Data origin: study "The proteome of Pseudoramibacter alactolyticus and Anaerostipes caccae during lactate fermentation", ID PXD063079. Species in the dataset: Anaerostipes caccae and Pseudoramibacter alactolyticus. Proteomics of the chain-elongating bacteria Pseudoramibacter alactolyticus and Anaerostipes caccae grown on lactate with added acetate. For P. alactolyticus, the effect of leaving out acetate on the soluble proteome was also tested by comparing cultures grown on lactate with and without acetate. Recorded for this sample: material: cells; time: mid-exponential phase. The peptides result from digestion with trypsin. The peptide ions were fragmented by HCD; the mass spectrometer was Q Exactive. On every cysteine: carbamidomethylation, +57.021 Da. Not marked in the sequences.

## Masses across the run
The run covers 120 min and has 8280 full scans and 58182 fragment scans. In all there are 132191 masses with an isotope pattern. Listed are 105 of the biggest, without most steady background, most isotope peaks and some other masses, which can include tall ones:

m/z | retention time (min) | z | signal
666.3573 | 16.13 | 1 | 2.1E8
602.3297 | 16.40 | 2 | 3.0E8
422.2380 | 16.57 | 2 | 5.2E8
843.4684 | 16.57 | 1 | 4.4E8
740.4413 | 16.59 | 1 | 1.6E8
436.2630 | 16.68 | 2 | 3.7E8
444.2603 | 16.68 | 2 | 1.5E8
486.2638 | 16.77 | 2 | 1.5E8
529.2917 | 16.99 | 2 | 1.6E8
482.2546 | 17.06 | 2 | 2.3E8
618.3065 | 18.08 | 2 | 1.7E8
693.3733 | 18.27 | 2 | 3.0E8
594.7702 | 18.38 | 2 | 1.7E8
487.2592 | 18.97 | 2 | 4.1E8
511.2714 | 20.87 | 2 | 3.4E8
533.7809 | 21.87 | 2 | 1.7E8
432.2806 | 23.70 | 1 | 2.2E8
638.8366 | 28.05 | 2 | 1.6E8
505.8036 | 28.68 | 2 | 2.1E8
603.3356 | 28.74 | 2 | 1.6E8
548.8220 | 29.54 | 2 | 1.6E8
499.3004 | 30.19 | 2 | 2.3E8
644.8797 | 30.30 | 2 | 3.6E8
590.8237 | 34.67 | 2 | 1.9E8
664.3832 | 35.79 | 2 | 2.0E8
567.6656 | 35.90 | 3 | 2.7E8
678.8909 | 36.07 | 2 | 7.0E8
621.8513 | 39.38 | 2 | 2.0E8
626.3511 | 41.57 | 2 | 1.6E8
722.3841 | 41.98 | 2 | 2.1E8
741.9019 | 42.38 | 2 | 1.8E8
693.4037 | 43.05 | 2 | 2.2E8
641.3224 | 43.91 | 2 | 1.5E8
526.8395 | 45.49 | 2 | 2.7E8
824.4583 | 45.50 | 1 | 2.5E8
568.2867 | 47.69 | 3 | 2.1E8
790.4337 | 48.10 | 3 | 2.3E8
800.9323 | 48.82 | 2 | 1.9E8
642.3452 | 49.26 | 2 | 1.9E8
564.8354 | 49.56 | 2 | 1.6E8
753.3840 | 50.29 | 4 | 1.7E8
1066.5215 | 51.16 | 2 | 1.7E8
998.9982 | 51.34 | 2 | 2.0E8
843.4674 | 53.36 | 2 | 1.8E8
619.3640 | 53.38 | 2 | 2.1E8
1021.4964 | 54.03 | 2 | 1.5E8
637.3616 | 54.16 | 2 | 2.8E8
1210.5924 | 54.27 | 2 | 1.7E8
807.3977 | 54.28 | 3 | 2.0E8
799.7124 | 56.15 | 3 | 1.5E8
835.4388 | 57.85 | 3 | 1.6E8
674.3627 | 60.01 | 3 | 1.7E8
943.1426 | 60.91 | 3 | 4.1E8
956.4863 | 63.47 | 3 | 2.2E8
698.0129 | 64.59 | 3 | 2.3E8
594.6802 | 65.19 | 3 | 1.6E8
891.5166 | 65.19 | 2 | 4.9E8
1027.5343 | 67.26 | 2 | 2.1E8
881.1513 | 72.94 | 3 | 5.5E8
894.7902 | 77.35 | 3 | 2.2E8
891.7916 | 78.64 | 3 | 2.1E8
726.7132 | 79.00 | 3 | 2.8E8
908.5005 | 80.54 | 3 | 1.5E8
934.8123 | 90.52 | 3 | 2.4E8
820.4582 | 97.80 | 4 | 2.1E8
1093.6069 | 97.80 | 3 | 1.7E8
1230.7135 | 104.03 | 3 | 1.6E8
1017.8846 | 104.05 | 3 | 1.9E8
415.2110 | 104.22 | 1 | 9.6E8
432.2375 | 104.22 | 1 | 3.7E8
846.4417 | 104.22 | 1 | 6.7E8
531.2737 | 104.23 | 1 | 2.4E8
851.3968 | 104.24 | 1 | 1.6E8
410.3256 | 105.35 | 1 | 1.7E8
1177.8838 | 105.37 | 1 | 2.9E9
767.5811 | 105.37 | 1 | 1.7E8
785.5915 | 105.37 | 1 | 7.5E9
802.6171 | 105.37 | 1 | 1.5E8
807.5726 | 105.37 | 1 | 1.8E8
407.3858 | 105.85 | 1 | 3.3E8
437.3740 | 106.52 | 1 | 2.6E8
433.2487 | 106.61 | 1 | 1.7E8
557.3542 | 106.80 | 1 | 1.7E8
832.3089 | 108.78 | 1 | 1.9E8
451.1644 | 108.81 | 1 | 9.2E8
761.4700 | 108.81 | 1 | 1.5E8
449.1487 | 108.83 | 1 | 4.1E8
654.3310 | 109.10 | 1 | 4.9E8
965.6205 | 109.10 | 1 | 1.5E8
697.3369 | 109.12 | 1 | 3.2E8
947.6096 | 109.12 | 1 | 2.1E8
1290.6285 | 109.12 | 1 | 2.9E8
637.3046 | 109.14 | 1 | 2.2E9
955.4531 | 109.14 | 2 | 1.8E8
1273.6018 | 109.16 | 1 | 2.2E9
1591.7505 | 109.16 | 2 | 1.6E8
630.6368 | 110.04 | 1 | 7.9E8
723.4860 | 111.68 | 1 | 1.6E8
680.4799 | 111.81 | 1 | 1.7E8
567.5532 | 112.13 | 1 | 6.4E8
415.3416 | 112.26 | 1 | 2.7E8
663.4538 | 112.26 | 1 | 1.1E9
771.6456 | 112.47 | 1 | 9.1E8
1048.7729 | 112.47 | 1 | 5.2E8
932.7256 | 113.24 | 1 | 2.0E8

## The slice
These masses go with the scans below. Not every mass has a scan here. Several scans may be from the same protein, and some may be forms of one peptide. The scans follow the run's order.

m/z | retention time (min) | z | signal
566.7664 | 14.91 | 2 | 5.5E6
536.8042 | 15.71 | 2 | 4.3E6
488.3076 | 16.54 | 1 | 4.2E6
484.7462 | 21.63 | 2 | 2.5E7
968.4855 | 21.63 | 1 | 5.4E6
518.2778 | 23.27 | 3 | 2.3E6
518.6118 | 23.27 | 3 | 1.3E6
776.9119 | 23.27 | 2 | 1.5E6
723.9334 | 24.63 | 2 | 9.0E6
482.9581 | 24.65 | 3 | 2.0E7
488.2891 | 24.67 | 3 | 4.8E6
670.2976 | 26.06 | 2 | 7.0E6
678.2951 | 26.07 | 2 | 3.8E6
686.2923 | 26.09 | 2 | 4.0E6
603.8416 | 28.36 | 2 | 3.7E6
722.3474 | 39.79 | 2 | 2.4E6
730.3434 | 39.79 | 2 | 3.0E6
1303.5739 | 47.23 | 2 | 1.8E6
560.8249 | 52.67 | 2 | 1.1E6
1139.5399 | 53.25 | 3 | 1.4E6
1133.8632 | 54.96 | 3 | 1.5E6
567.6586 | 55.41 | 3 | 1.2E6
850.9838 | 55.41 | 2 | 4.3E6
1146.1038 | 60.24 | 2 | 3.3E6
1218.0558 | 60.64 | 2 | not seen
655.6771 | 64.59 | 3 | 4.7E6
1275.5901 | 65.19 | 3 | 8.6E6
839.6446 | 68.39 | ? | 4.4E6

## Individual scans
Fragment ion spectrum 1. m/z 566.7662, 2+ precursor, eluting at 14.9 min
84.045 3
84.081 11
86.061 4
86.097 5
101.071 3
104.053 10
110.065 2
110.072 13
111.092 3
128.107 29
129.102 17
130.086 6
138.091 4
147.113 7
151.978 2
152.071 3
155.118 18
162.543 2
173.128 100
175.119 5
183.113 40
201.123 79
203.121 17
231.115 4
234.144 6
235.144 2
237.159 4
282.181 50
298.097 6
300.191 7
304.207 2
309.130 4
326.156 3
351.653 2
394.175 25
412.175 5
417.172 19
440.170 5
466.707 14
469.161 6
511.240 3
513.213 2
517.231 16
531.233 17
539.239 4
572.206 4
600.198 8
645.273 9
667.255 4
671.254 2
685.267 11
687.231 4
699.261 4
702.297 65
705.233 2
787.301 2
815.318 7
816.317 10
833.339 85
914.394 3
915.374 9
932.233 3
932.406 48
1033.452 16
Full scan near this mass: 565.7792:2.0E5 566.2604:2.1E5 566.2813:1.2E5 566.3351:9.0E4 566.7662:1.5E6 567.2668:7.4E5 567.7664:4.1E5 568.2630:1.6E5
Proposed peptide: VTVMGNHCSK
Conf.: 99%
Alternative assignments: none in contention
Interpreted peaks: 147.113 [y1]; 234.144 [y2]; 394.175 [y3]; 531.233 [y4]; 645.273 [y5]; 702.297 [y6]; 351.653 [y6^2+]; 833.339 [y7]; 417.172 [y7^2+]; 932.406 [y8]; 466.707 [y8^2+]; 1033.452 [y9]; 517.231 [y9^2+]; 201.123 [b2]; 300.191 [b3]; 129.102 [y1-H2O]; 130.086 [y1-NH3]; 685.267 [y6-NH3]; 816.317 [y7-NH3]; 914.394 [y8-H2O]; 915.374 [y8-NH3]; 183.113 [b2-H2O]; 282.181 [b3-H2O]; 173.128 [a2]; 203.121 [int VM-CO]; 231.115 [int VM]; 298.097 [int HC]; 309.130 [int GNH]; 440.170 [int MGNH]; 469.161 [int GNHC]; 84.081 [imm. K-NH3]; 104.053 [imm. M]; 110.072 [imm. H]

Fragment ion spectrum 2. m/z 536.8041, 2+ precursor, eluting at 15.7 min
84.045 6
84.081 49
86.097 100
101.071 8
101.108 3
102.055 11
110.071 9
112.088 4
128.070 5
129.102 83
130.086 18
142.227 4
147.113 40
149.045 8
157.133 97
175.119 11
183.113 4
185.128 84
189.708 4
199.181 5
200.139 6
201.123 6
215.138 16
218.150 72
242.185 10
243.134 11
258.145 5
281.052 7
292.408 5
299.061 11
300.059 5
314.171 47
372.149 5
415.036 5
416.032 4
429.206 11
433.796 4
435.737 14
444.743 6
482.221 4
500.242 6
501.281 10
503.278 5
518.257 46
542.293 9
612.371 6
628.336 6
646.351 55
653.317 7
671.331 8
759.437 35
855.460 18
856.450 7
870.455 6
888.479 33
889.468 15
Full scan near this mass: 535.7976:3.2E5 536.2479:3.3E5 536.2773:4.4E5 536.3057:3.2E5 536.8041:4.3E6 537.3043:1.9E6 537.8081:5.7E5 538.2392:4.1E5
Proposed peptide: ALEIKGQDAK
Conf.: 99%
Alternative assignments: none in contention
Interpreted peaks: 147.113 [y1]; 218.150 [y2]; 518.257 [y5]; 646.351 [y6]; 759.437 [y7]; 888.479 [y8]; 444.743 [y8^2+]; 501.281 [y9^2+]; 185.128 [b2]; 314.171 [b3]; 612.371 [b6]; 855.460 [b8]; 129.102 [y1-H2O]; 130.086 [y1-NH3]; 200.139 [y2-H2O]; 201.123 [y2-NH3]; 500.242 [y5-H2O]; 628.336 [y6-H2O]; 435.737 [y8-H2O^2+]; 157.133 [a2]; 215.138 [int LE-CO]; 242.185 [int IK]; 243.134 [int LE]; 372.149 [int GQDA]; 429.206 [int KGQD]; 84.045 [imm. E-H2O]; 84.081 [imm. K-NH3]; 86.097 [imm. L/I]; 101.071 [imm. Q]; 101.108 [imm. K]; 102.055 [imm. E]

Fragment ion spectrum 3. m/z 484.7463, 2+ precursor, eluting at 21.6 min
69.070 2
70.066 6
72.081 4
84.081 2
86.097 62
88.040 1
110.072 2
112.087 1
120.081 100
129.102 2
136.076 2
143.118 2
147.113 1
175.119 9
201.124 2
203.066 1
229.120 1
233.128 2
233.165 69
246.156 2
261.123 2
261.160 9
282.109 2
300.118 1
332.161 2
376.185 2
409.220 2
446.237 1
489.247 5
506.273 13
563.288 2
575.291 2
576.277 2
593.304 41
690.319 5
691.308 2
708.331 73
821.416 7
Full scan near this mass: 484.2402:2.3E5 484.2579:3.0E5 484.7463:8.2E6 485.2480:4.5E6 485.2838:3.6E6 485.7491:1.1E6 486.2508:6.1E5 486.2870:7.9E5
Proposed peptide: FIDSPYAR
Conf.: 99%
Alternative assignments: none in contention
Interpreted peaks: 175.119 [y1]; 246.156 [y2]; 409.220 [y3]; 506.273 [y4]; 593.304 [y5]; 708.331 [y6]; 821.416 [y7]; 261.160 [b2]; 376.185 [b3]; 489.247 [y4-NH3]; 575.291 [y5-H2O]; 576.277 [y5-NH3]; 690.319 [y6-H2O]; 691.308 [y6-NH3]; 233.165 [a2]; 201.124 [int ID-CO]; 203.066 [int DS]; 229.120 [int ID]; 233.128 [int PY-CO]; 261.123 [int PY]; 282.109 [int DSP-H2O]; 300.118 [int DSP]; 332.161 [int PYA]; 70.066 [imm. P]; 86.097 [imm. L/I]; 88.040 [imm. D]; 112.087 [imm. R-NH3]; 120.081 [imm. F]; 136.076 [imm. Y]

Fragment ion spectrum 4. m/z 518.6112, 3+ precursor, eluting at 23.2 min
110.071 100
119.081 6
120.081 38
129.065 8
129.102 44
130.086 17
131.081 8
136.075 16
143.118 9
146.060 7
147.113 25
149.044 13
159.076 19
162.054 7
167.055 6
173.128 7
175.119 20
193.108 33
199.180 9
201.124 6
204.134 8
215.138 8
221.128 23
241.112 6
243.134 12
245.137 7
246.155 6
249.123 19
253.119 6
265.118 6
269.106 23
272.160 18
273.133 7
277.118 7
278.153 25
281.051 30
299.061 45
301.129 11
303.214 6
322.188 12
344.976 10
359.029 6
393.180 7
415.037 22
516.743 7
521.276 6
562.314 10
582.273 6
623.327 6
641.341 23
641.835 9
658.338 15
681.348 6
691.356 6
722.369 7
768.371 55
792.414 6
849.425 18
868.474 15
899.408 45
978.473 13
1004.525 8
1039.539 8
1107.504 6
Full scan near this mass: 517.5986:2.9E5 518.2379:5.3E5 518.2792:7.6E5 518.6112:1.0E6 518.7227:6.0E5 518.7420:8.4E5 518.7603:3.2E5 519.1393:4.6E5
Proposed peptide: TGILEGNPLHKDMK at M+1
Conf.: 99%
Alternative assignments: none in contention
Interpreted peaks: 147.113 [y1]; 278.153 [y2]; 393.180 [y3]; 521.276 [y4]; 658.338 [y5]; 868.474 [y7]; 1039.539 [y9]; 641.341 [y11^2+]; 159.076 [b2]; 272.160 [b3]; 129.102 [y1-H2O]; 130.086 [y1-NH3]; 131.081 [a2]; 722.369 [int PLHKDM]; 110.071 [imm. H]

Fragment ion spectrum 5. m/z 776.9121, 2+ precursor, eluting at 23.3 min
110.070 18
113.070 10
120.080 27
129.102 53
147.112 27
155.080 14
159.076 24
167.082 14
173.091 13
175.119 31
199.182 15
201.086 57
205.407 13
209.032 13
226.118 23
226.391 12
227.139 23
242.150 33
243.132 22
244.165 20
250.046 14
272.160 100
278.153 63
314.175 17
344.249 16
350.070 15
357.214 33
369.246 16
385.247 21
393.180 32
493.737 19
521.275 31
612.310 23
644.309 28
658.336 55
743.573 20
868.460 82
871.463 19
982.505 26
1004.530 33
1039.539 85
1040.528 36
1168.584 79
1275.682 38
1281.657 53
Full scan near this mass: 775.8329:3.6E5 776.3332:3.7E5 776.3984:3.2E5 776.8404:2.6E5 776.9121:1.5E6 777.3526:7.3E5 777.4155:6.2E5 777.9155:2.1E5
Proposed peptide: TGILEGNPLHKDMK
Conf.: 99%
Alternative assignments: none in contention
Interpreted peaks: 147.112 [y1]; 278.153 [y2]; 393.180 [y3]; 521.275 [y4]; 658.336 [y5]; 868.460 [y7]; 982.505 [y8]; 1039.539 [y9]; 1168.584 [y10]; 1281.657 [y11]; 159.076 [b2]; 272.160 [b3]; 385.247 [b4]; 1275.682 [b12]; 129.102 [y1-H2O]; 244.165 [a3]; 243.132 [int LE]; 110.070 [imm. H]

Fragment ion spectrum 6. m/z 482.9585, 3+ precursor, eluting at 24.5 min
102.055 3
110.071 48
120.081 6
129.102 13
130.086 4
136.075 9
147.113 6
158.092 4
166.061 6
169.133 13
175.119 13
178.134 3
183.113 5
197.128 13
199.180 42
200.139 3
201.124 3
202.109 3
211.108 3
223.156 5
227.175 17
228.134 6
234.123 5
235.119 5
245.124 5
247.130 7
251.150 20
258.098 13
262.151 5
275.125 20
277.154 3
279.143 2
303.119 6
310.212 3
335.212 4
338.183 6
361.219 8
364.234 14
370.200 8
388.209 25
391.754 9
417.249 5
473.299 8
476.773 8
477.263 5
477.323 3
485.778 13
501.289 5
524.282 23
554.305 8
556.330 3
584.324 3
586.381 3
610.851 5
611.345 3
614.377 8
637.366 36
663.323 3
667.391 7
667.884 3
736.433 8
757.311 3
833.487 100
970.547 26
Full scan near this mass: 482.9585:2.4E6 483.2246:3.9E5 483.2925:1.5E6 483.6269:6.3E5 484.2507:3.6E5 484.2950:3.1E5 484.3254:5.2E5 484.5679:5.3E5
Proposed peptide: ILIHHPVIYVSR
Conf.: 99%
Alternative assignments: none in contention
Interpreted peaks: 175.119 [y1]; 262.151 [y2]; 361.219 [y3]; 524.282 [y4]; 637.366 [y5]; 736.433 [y6]; 833.487 [y7]; 417.249 [y7^2+]; 970.547 [y8]; 485.778 [y8^2+]; 554.305 [y9^2+]; 610.851 [y10^2+]; 667.391 [y11^2+]; 227.175 [b2]; 477.323 [b4]; 614.377 [b5]; 158.092 [y1-NH3]; 245.124 [y2-NH3]; 476.773 [y8-H2O^2+]; 477.263 [y8-NH3^2+]; 199.180 [a2]; 586.381 [a5]; 169.133 [int PV-CO]; 197.128 [int PV]; 223.156 [int IH-CO]; 235.119 [int HP]; 247.130 [int HH-CO]; 251.150 [int IH]; 275.125 [int HH]; 277.154 [int IY]; 310.212 [int PVI]; 364.234 [int LIH]; 388.209 [int IHH]; 501.289 [int LIHH]; 110.071 [imm. H]; 136.075 [imm. Y]

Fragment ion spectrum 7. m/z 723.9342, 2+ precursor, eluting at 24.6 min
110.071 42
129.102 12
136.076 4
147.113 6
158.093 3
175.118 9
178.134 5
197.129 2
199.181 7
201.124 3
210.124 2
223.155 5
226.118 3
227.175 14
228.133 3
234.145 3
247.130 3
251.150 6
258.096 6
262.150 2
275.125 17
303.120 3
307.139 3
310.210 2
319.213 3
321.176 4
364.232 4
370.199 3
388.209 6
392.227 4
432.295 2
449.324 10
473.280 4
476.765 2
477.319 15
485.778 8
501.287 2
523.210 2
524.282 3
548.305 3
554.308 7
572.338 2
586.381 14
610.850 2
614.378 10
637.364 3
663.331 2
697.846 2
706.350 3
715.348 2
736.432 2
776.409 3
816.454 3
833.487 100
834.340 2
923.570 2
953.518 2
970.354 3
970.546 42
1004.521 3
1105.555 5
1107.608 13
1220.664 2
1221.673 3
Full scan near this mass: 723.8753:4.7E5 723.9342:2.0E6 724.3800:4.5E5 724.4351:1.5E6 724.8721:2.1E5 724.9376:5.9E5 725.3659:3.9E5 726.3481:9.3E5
Same neutral mass as scan 6, in a different charge state and at about the same time. Shared peaks include scan 6's y4, y5, y6, y7, y8, y8^2+, y9^2+ and y10^2+.
Proposed peptide: ILIHHPVIYVSR
Conf.: 99%
Alternative assignments: none in contention
Interpreted peaks: 175.118 [y1]; 262.150 [y2]; 524.282 [y4]; 637.364 [y5]; 736.432 [y6]; 833.487 [y7]; 970.546 [y8]; 485.778 [y8^2+]; 1107.608 [y9]; 554.308 [y9^2+]; 610.850 [y10^2+]; 227.175 [b2]; 477.319 [b4]; 614.378 [b5]; 923.570 [b8]; 158.093 [y1-NH3]; 816.454 [y7-NH3]; 953.518 [y8-NH3]; 476.765 [y8-H2O^2+]; 199.181 [a2]; 449.324 [a4]; 586.381 [a5]; 197.129 [int PV]; 223.155 [int IH-CO]; 247.130 [int HH-CO]; 251.150 [int IH]; 275.125 [int HH]; 310.210 [int PVI]; 364.232 [int LIH]; 388.209 [int IHH]; 110.071 [imm. H]; 136.076 [imm. Y]

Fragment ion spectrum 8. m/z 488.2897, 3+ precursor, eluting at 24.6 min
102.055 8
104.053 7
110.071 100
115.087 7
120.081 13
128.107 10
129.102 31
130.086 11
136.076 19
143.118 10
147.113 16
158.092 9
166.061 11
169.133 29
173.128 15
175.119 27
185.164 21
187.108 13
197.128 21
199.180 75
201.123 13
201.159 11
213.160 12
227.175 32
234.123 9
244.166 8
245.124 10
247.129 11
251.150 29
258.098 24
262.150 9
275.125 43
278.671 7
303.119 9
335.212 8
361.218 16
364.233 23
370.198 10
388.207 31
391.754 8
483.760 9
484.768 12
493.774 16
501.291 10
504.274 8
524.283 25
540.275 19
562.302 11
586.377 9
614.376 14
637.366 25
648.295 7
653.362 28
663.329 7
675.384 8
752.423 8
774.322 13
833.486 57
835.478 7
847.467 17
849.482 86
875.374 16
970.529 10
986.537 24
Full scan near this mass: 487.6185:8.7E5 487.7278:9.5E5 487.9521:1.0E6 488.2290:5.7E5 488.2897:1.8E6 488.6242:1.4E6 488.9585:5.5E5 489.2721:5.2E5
Against scan 7, this peptide measures about 15.99 Da heavier. The peaks in common include that scan's b2, b5, y1, y2, y4 and y5. Shifted by that mass, divided by the ion's charge: scan 7's y7 to 849.482, y8 to 986.537, y8^2+ to 493.774, y9^2+ to 562.302.
Proposed peptide: ILIHHP(+15.99)VIYVSR
Conf.: 50%
Alternative assignments: none in contention
Interpreted peaks: 175.119 [y1]; 262.150 [y2]; 361.218 [y3]; 524.283 [y4]; 637.366 [y5]; 849.482 [y7]; 986.537 [y8]; 493.774 [y8^2+]; 562.302 [y9^2+]; 675.384 [y11^2+]; 227.175 [b2]; 614.376 [b5]; 158.092 [y1-NH3]; 245.124 [y2-NH3]; 484.768 [y8-H2O^2+]; 199.180 [a2]; 185.164 [int VI-CO]; 187.108 [int VS]; 213.160 [int VI]; 247.129 [int HH-CO]; 251.150 [int IH]; 275.125 [int HH]; 364.233 [int LIH]; 388.207 [int IHH]; 501.291 [int LIHH]; 110.071 [imm. H]; 136.076 [imm. Y]

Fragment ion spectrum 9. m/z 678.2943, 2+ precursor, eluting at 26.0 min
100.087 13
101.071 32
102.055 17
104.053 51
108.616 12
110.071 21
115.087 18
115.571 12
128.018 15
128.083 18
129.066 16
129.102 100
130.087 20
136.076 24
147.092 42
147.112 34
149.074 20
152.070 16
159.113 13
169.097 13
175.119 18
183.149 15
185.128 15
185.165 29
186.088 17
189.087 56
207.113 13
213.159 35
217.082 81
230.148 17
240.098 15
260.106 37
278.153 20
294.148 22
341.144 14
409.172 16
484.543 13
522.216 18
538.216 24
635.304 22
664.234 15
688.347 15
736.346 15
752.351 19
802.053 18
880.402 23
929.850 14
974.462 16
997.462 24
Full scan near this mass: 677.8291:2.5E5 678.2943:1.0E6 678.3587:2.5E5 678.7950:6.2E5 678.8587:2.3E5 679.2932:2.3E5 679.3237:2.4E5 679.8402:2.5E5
Proposed peptide: SEMQQTIEDM(+15.99)K
Conf.: 95%
Alternative assignments: none in contention
Interpreted peaks: 147.112 [y1]; 294.148 [y2]; 409.172 [y3]; 538.216 [y4]; 752.351 [y6]; 880.402 [y7]; 217.082 [b2]; 129.102 [y1-H2O]; 130.087 [y1-NH3]; 230.148 [y2-CH4SO]; 688.347 [y6-CH4SO]; 189.087 [a2]; 101.071 [imm. Q]; 102.055 [imm. E]; 104.053 [imm. M]

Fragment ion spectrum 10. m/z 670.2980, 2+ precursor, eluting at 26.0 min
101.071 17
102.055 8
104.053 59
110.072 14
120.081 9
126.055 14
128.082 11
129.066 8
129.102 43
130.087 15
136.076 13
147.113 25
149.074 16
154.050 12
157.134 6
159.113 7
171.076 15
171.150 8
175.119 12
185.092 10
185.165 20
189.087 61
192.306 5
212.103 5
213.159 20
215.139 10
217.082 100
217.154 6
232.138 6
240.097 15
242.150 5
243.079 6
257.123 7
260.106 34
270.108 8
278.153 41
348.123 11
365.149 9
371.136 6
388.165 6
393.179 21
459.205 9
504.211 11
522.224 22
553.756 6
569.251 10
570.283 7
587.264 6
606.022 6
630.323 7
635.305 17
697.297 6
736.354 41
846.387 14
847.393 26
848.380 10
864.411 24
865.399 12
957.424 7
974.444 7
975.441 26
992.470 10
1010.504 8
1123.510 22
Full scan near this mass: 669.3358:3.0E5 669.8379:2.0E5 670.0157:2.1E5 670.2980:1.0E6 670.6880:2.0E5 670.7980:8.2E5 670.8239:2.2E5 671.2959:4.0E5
Compared with scan 9, this peptide measures about 15.99 Da lighter. Shared peaks include that scan's b2 and y1. Shifted by that mass: scan 9's y2 to 278.153, y3 to 393.179, y4 to 522.224, y6 to 736.354, y7 to 864.411.
Proposed peptide: SEMQQTIEDMK
Conf.: 99%
Alternative assignments: none in contention
Interpreted peaks: 147.113 [y1]; 278.153 [y2]; 393.179 [y3]; 522.224 [y4]; 635.305 [y5]; 736.354 [y6]; 864.411 [y7]; 992.470 [y8]; 1123.510 [y9]; 217.082 [b2]; 348.123 [b3]; 129.102 [y1-H2O]; 130.087 [y1-NH3]; 504.211 [y4-H2O]; 847.393 [y7-NH3]; 975.441 [y8-NH3]; 189.087 [a2]; 215.139 [int TI]; 257.123 [int QQ]; 260.106 [int MQ]; 388.165 [int MQQ]; 459.205 [int TIED]; 101.071 [imm. Q]; 102.055 [imm. E]; 104.053 [imm. M]

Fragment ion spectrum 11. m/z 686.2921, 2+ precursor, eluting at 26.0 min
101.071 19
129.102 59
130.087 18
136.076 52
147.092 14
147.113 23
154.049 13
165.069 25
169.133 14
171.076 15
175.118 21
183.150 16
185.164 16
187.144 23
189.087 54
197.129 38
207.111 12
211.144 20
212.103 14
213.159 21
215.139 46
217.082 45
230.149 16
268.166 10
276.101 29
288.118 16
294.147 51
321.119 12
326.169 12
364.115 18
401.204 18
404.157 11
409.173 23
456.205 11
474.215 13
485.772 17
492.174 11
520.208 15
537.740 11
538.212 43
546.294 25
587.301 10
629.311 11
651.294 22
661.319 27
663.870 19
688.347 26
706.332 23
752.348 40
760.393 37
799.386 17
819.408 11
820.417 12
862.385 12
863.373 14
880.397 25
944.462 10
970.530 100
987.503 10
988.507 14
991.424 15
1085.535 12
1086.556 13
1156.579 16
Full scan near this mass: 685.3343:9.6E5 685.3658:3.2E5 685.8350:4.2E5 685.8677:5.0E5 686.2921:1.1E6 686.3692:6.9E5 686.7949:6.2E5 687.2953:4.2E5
Against scan 9, this peptide measures about 16.00 Da heavier. Shared peaks include that scan's b2, y1, y2, y3, y4, y6 and y7.
Proposed peptide: SEM(+15.99)QQTIEDM(+15.99)K
Conf.: 99%
Alternative assignments: none in contention
Interpreted peaks: 147.113 [y1]; 294.147 [y2]; 409.173 [y3]; 538.212 [y4]; 651.294 [y5]; 752.348 [y6]; 880.397 [y7]; 217.082 [b2]; 364.115 [b3]; 492.174 [b4]; 129.102 [y1-H2O]; 130.087 [y1-NH3]; 230.149 [y2-CH4SO]; 474.215 [y4-CH4SO]; 520.208 [y4-H2O]; 587.301 [y5-CH4SO]; 688.347 [y6-CH4SO]; 862.385 [y7-H2O]; 863.373 [y7-NH3]; 944.462 [y8-CH4SO]; 991.424 [y8-NH3]; 189.087 [a2]; 404.157 [int M(+15.99)QQ]; 101.071 [imm. Q]

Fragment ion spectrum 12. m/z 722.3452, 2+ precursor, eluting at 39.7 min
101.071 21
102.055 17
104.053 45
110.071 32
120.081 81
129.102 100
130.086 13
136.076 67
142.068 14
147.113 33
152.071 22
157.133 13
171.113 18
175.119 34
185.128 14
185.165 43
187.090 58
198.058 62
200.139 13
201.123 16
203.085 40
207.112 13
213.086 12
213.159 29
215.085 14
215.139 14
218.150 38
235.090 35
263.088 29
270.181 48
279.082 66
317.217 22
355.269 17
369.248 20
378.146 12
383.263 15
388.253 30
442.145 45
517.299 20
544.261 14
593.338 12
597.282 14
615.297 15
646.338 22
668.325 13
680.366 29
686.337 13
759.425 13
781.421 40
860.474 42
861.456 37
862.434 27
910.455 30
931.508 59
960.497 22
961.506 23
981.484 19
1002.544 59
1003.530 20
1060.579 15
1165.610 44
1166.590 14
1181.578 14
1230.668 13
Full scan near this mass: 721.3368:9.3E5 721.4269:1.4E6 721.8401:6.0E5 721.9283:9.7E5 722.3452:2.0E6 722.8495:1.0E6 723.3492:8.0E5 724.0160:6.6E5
Proposed peptide: M(+15.99)MYAATIEEAVAK
Conf.: 55%
Alternative assignments: MM(+15.99)YAATIEEAVAK (40%)
The peaks do not settle the modification site.
Interpreted peaks (top candidate): 147.113 [y1]; 218.150 [y2]; 317.217 [y3]; 388.253 [y4]; 517.299 [y5]; 646.338 [y6]; 759.425 [y7]; 860.474 [y8]; 931.508 [y9]; 1002.544 [y10]; 1165.610 [y11]; 279.082 [b2]; 442.145 [b3]; 129.102 [y1-H2O]; 130.086 [y1-NH3]; 200.139 [y2-H2O]; 201.123 [y2-NH3]; 215.085 [b2-CH4SO]; 378.146 [b3-CH4SO]; 102.055 [imm. E]; 104.053 [imm. M]; 136.076 [imm. Y]

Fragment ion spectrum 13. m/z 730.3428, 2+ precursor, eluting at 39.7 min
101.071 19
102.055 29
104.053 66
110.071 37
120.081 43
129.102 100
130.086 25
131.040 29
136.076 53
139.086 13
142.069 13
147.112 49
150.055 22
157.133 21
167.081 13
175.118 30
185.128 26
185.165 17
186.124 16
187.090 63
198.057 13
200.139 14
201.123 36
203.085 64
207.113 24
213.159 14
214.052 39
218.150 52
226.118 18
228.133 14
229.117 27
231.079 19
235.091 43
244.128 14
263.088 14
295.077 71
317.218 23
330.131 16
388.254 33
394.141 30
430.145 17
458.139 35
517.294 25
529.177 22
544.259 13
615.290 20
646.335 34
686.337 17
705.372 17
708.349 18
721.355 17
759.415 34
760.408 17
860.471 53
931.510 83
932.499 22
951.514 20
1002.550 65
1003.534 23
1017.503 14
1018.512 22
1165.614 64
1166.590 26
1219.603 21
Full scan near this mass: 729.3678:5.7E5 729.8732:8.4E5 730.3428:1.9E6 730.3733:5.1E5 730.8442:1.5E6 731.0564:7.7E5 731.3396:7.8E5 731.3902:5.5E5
Proposed peptide: M(+15.99)M(+15.99)YAATIEEAVAK
Conf.: 99%
Alternative assignments: none in contention
Interpreted peaks: 147.112 [y1]; 218.150 [y2]; 317.218 [y3]; 388.254 [y4]; 517.294 [y5]; 646.335 [y6]; 759.415 [y7]; 860.471 [y8]; 931.510 [y9]; 1002.550 [y10]; 1165.614 [y11]; 295.077 [b2]; 458.139 [b3]; 529.177 [b4]; 129.102 [y1-H2O]; 130.086 [y1-NH3]; 200.139 [y2-H2O]; 201.123 [y2-NH3]; 231.079 [b2-CH4SO]; 394.141 [b3-CH4SO]; 430.145 [a3]; 226.118 [int AAT-H2O]; 244.128 [int AAT]; 330.131 [int EEA]; 102.055 [imm. E]; 104.053 [imm. M]; 136.076 [imm. Y]

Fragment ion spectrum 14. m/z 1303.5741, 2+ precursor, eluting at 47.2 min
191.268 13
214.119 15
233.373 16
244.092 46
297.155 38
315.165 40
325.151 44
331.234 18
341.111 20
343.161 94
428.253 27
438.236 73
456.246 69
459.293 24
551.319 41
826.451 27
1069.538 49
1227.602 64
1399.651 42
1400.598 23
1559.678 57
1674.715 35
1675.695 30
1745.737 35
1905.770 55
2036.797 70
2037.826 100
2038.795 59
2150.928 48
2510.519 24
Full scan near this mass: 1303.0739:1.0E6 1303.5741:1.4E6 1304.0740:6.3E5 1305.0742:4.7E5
Proposed peptide: EGGVIIMCADCGDGTGGEGFYQALK at M+1
Conf.: 99%
Alternative assignments: none in contention
Interpreted peaks: 331.234 [y3]; 459.293 [y4]; 826.451 [y7]; 1069.538 [y10]; 1227.602 [y12]; 1399.651 [y14]; 1559.678 [y15]; 1674.715 [y16]; 1745.737 [y17]; 1905.770 [y18]; 2036.797 [y19]; 244.092 [b3]; 343.161 [b4]; 456.246 [b5]; 325.151 [b4-H2O]; 438.236 [b5-H2O]; 551.319 [b6-H2O]; 315.165 [a4]; 428.253 [a5]; 214.119 [int GGV]

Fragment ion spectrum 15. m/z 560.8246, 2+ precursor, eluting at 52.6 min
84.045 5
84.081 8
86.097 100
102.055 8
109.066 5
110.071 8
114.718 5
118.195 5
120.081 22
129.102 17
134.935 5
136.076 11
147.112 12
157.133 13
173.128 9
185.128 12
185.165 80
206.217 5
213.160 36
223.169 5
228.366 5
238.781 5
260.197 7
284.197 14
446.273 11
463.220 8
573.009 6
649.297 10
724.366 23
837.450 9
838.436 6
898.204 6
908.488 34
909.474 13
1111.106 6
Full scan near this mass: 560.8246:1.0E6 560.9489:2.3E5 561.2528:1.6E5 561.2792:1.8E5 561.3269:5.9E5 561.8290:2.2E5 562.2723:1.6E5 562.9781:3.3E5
Proposed peptide: LVAIYDWLK
Conf.: 99%
Alternative assignments: none in contention
Interpreted peaks: 147.112 [y1]; 260.197 [y2]; 446.273 [y3]; 724.366 [y5]; 837.450 [y6]; 908.488 [y7]; 213.160 [b2]; 284.197 [b3]; 129.102 [y1-H2O]; 185.165 [a2]; 157.133 [int AI-CO]; 185.128 [int AI]; 463.220 [int AIYD]; 84.081 [imm. K-NH3]; 86.097 [imm. L/I]; 136.076 [imm. Y]

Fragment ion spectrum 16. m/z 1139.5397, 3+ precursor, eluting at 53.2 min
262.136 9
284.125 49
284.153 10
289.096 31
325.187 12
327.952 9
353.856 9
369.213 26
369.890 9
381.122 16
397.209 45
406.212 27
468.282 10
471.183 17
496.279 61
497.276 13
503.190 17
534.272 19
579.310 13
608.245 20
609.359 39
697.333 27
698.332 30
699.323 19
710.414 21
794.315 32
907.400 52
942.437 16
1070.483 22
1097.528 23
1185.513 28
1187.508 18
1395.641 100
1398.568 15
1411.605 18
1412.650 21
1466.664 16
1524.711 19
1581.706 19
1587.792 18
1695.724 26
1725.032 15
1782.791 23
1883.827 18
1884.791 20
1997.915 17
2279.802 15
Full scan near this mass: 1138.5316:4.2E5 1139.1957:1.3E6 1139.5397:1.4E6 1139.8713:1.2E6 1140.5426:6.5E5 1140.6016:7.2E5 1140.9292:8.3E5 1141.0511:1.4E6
Proposed peptide: GYCQVDAIP(+15.99)ADIVITSNGGAPLDQNMYQCVK at M+3
Conf.: 90%
Alternative assignments: none in contention
Interpreted peaks: 406.212 [y3]; 534.272 [y4]; 697.333 [y5]; 1070.483 [y8]; 1185.513 [y9]; 1395.641 [y11]; 698.332 [y11^2+]; 1466.664 [y12]; 381.122 [b3]; 608.245 [b5]; 794.315 [b7]; 907.400 [b8]; 369.213 [int AIP(+15.99)A]; 397.209 [int APLD]; 503.190 [int CQVD]

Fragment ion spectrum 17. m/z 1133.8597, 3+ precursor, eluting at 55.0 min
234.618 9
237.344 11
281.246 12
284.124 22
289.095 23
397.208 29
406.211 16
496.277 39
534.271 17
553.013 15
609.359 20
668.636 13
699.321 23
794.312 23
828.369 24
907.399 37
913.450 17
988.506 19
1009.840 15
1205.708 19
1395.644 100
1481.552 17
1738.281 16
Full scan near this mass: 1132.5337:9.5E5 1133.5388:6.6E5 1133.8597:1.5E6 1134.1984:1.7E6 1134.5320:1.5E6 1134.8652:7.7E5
Proposed peptide: GYCQVDAIPADIVITSN(+0.98)GGAPLDQNMYQCVK at M+1
Conf.: 55%
Alternative assignments: none in contention
Interpreted peaks: 406.211 [y3]; 534.271 [y4]; 828.369 [y6]; 1395.644 [y11]; 794.312 [b7]; 907.399 [b8]; 284.124 [int PAD]; 289.095 [int CQ]; 397.208 [int DAIP]; 496.277 [int PADIV]; 609.359 [int PADIVI]

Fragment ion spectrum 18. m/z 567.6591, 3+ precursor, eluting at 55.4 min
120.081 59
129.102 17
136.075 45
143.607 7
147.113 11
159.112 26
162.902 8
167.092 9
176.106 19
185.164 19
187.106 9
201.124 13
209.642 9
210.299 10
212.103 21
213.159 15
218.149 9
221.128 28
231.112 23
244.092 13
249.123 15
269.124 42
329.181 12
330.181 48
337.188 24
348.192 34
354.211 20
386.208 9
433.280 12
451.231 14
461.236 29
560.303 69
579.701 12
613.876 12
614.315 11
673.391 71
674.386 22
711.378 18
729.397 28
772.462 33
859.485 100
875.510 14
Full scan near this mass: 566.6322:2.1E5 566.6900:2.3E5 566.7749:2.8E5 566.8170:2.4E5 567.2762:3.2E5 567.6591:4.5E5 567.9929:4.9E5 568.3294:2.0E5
Proposed peptide: FTVIPNGISVIVNEAK
Conf.: 99%
Alternative assignments: none in contention
Interpreted peaks: 147.113 [y1]; 218.149 [y2]; 461.236 [y4]; 560.303 [y5]; 673.391 [y6]; 772.462 [y7]; 859.485 [y8]; 249.123 [b2]; 348.192 [b3]; 729.397 [b7]; 129.102 [y1-H2O]; 201.124 [y2-NH3]; 329.181 [y3-H2O]; 231.112 [b2-H2O]; 330.181 [b3-H2O]; 711.378 [b7-H2O]; 221.128 [a2]; 159.112 [int SV-CO]; 185.164 [int VI-CO]; 187.106 [int SV]; 212.103 [int PN]; 213.159 [int VI]; 244.092 [int NE]; 269.124 [int PNG]; 120.081 [imm. F]

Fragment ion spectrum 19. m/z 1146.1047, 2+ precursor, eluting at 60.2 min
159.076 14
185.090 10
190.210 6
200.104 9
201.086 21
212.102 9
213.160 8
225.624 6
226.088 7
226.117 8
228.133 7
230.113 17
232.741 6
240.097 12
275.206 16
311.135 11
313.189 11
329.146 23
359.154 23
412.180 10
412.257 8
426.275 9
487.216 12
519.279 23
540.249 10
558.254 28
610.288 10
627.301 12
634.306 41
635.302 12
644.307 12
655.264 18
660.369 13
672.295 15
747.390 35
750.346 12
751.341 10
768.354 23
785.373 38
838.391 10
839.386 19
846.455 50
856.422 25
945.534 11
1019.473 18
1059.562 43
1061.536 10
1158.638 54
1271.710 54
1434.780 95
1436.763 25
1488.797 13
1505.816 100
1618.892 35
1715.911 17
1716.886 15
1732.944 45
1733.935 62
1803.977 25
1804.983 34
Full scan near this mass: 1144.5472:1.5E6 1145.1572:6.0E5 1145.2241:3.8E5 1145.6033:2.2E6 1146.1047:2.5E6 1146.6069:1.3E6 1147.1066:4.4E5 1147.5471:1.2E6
Proposed peptide: SAAEQANLAYIVNVVIDEDKK at M+1
Conf.: 99%
Alternative assignments: none in contention
Interpreted peaks: 275.206 [y2]; 519.279 [y4]; 634.306 [y5]; 747.390 [y6]; 846.455 [y7]; 945.534 [y8]; 1059.562 [y9]; 1158.638 [y10]; 1271.710 [y11]; 1434.780 [y12]; 1505.816 [y13]; 1618.892 [y14]; 1732.944 [y15]; 1803.977 [y16]; 159.076 [b2]; 230.113 [b3]; 359.154 [b4]; 487.216 [b5]; 558.254 [b6]; 672.295 [b7]; 785.373 [b8]; 856.422 [b9]; 1019.473 [b10]; 1488.797 [y13-NH3]; 1715.911 [y15-NH3]; 212.102 [b3-H2O]; 540.249 [b6-H2O]; 655.264 [b7-NH3]; 768.354 [b8-NH3]; 838.391 [b9-H2O]; 839.386 [b9-NH3]; 200.104 [int QA]; 201.086 [int AE]; 213.160 [int IV]; 228.133 [int NL]; 311.135 [int AEQ-H2O]; 313.189 [int VNV]; 329.146 [int AEQ]; 412.257 [int VNVV]; 1733.935 [y15 M+1]; 1804.983 [y16 M+1]

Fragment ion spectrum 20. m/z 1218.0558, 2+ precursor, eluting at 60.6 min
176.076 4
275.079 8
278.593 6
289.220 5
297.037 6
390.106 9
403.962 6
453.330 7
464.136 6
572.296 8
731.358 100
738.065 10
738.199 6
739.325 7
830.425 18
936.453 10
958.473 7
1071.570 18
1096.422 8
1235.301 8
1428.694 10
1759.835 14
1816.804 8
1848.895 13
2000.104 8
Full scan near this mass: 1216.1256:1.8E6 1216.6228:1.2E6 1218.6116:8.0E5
Proposed peptide: NCDSAQSLMDEILQVPQEETK
Conf.: 90%
Alternative assignments: none in contention
Interpreted peaks: 731.358 [y6]; 830.425 [y7]; 958.473 [y8]; 1071.570 [y9]; 1428.694 [y12]; 1759.835 [y15]; 275.079 [b2]; 390.106 [b3]

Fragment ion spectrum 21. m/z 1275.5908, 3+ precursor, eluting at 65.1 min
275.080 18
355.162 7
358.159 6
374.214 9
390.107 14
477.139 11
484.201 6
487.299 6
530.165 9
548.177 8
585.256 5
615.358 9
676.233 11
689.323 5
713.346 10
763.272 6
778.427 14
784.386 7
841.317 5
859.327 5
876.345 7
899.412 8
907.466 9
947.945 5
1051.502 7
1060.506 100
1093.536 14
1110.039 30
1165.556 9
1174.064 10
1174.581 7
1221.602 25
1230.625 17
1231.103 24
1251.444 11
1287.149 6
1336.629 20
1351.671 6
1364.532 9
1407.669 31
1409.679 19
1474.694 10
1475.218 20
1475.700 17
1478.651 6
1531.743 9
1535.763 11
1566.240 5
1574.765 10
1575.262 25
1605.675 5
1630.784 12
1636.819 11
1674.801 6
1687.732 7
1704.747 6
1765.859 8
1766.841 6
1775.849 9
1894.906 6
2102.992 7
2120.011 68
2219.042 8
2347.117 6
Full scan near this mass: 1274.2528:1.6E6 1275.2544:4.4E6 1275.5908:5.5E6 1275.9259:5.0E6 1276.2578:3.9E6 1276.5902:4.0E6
Proposed peptide: NCDSAQSLMDEILQVPQEETKADQWEYQIQAR at M+1
Conf.: 98%
Alternative assignments: none in contention
Interpreted peaks: 374.214 [y3]; 487.299 [y4]; 615.358 [y5]; 778.427 [y6]; 907.466 [y7]; 1093.536 [y8]; 1221.602 [y9]; 1336.629 [y10]; 1407.669 [y11]; 1535.763 [y12]; 1636.819 [y13]; 1765.859 [y14]; 1894.906 [y15]; 947.945 [y15^2+]; 2120.011 [y17]; 1060.506 [y17^2+]; 2219.042 [y18]; 1110.039 [y18^2+]; 2347.117 [y19]; 1174.064 [y19^2+]; 1230.625 [y20^2+]; 1287.149 [y21^2+]; 1351.671 [y22^2+]; 1474.694 [y24^2+]; 1574.765 [y26^2+]; 275.080 [b2]; 390.107 [b3]; 477.139 [b4]; 548.177 [b5]; 676.233 [b6]; 763.272 [b7]; 876.345 [b8]; 1251.444 [b11]; 1364.532 [b12]; 1605.675 [b14]; 1704.747 [b15]; 2102.992 [y17-NH3]; 1051.502 [y17-H2O^2+]; 1165.556 [y19-NH3^2+]; 1566.240 [y26-NH3^2+]; 1766.841 [y30-NH3^2+]; 530.165 [b5-H2O]; 859.327 [b8-NH3]; 1687.732 [b15-NH3]; 355.162 [int PQE]; 358.159 [int DEI]; 484.201 [int PQEE]; 713.346 [int PQEETK]; 1575.262 [y26^2+ M+1]

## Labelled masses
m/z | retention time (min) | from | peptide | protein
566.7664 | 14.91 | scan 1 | VTVMGNHCSK | Uncharacterized protein (E6MHQ0)
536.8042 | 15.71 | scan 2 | ALEIKGQDAK | Uncharacterized protein (E6MHQ0)
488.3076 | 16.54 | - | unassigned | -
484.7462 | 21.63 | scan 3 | FIDSPYAR | Uncharacterized protein (E6MHQ0)
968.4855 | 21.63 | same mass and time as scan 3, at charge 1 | FIDSPYAR | Uncharacterized protein (E6MHQ0)
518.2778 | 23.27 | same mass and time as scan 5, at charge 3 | TGILEGNPLHKDMK | Uncharacterized protein (E6MHQ0)
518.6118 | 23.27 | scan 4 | TGILEGNPLHKDMK at M+1 | Uncharacterized protein (E6MHQ0)
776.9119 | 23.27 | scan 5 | TGILEGNPLHKDMK | Uncharacterized protein (E6MHQ0)
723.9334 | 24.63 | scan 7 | ILIHHPVIYVSR | Uncharacterized protein (E6MHQ0)
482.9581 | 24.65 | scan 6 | ILIHHPVIYVSR | Uncharacterized protein (E6MHQ0)
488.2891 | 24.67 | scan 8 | ILIHHP(+15.99)VIYVSR (uncertain) | Uncharacterized protein (E6MHQ0), if the peptide is right
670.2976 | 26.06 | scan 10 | SEMQQTIEDMK | Uncharacterized protein (E6MHQ0)
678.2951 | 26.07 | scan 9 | SEMQQTIEDM(+15.99)K | Uncharacterized protein (E6MHQ0)
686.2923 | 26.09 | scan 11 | SEM(+15.99)QQTIEDM(+15.99)K | Uncharacterized protein (E6MHQ0)
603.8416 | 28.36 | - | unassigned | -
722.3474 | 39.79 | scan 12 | M(+15.99)MYAATIEEAVAK (site uncertain) | Uncharacterized protein (E6MHQ0)
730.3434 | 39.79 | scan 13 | M(+15.99)M(+15.99)YAATIEEAVAK | Uncharacterized protein (E6MHQ0)
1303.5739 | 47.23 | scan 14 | EGGVIIMCADCGDGTGGEGFYQALK at M+1 | Uncharacterized protein (E6MHQ0)
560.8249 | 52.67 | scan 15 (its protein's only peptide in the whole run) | LVAIYDWLK | Hydrolase, NUDIX family (E6MGT6) (rests on one peptide)
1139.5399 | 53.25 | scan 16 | GYCQVDAIP(+15.99)ADIVITSNGGAPLDQNMYQCVK at M+3 | Uncharacterized protein (E6MHQ0)
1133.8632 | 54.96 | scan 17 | GYCQVDAIPADIVITSN(+0.98)GGAPLDQNMYQCVK at M+1 (uncertain) | Uncharacterized protein (E6MHQ0), if the peptide is right
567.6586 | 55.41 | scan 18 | FTVIPNGISVIVNEAK | Uncharacterized protein (E6MHQ0)
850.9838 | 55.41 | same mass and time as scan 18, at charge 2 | FTVIPNGISVIVNEAK | Uncharacterized protein (E6MHQ0)
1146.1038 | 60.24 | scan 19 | SAAEQANLAYIVNVVIDEDKK at M+1 | Uncharacterized protein (E6MHQ0)
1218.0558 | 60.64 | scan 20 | NCDSAQSLMDEILQVPQEETK | Uncharacterized protein (E6MHQ0)
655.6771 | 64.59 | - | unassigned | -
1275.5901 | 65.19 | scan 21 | NCDSAQSLMDEILQVPQEETKADQWEYQIQAR at M+1 | Uncharacterized protein (E6MHQ0)
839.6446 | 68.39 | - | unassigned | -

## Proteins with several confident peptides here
- Scans 1, 2, 3, 4, 5, 6, 7, 9, 10, 11, 12, 13, 14, 16, 18, 19, 20 and 21: 13 peptides of Uncharacterized protein (HMP0721_1535, E6MHQ0). These scans cover residues 193-245, 267-297 and 308-426 of its 426 residues. Scans 8 and 17 may belong here too.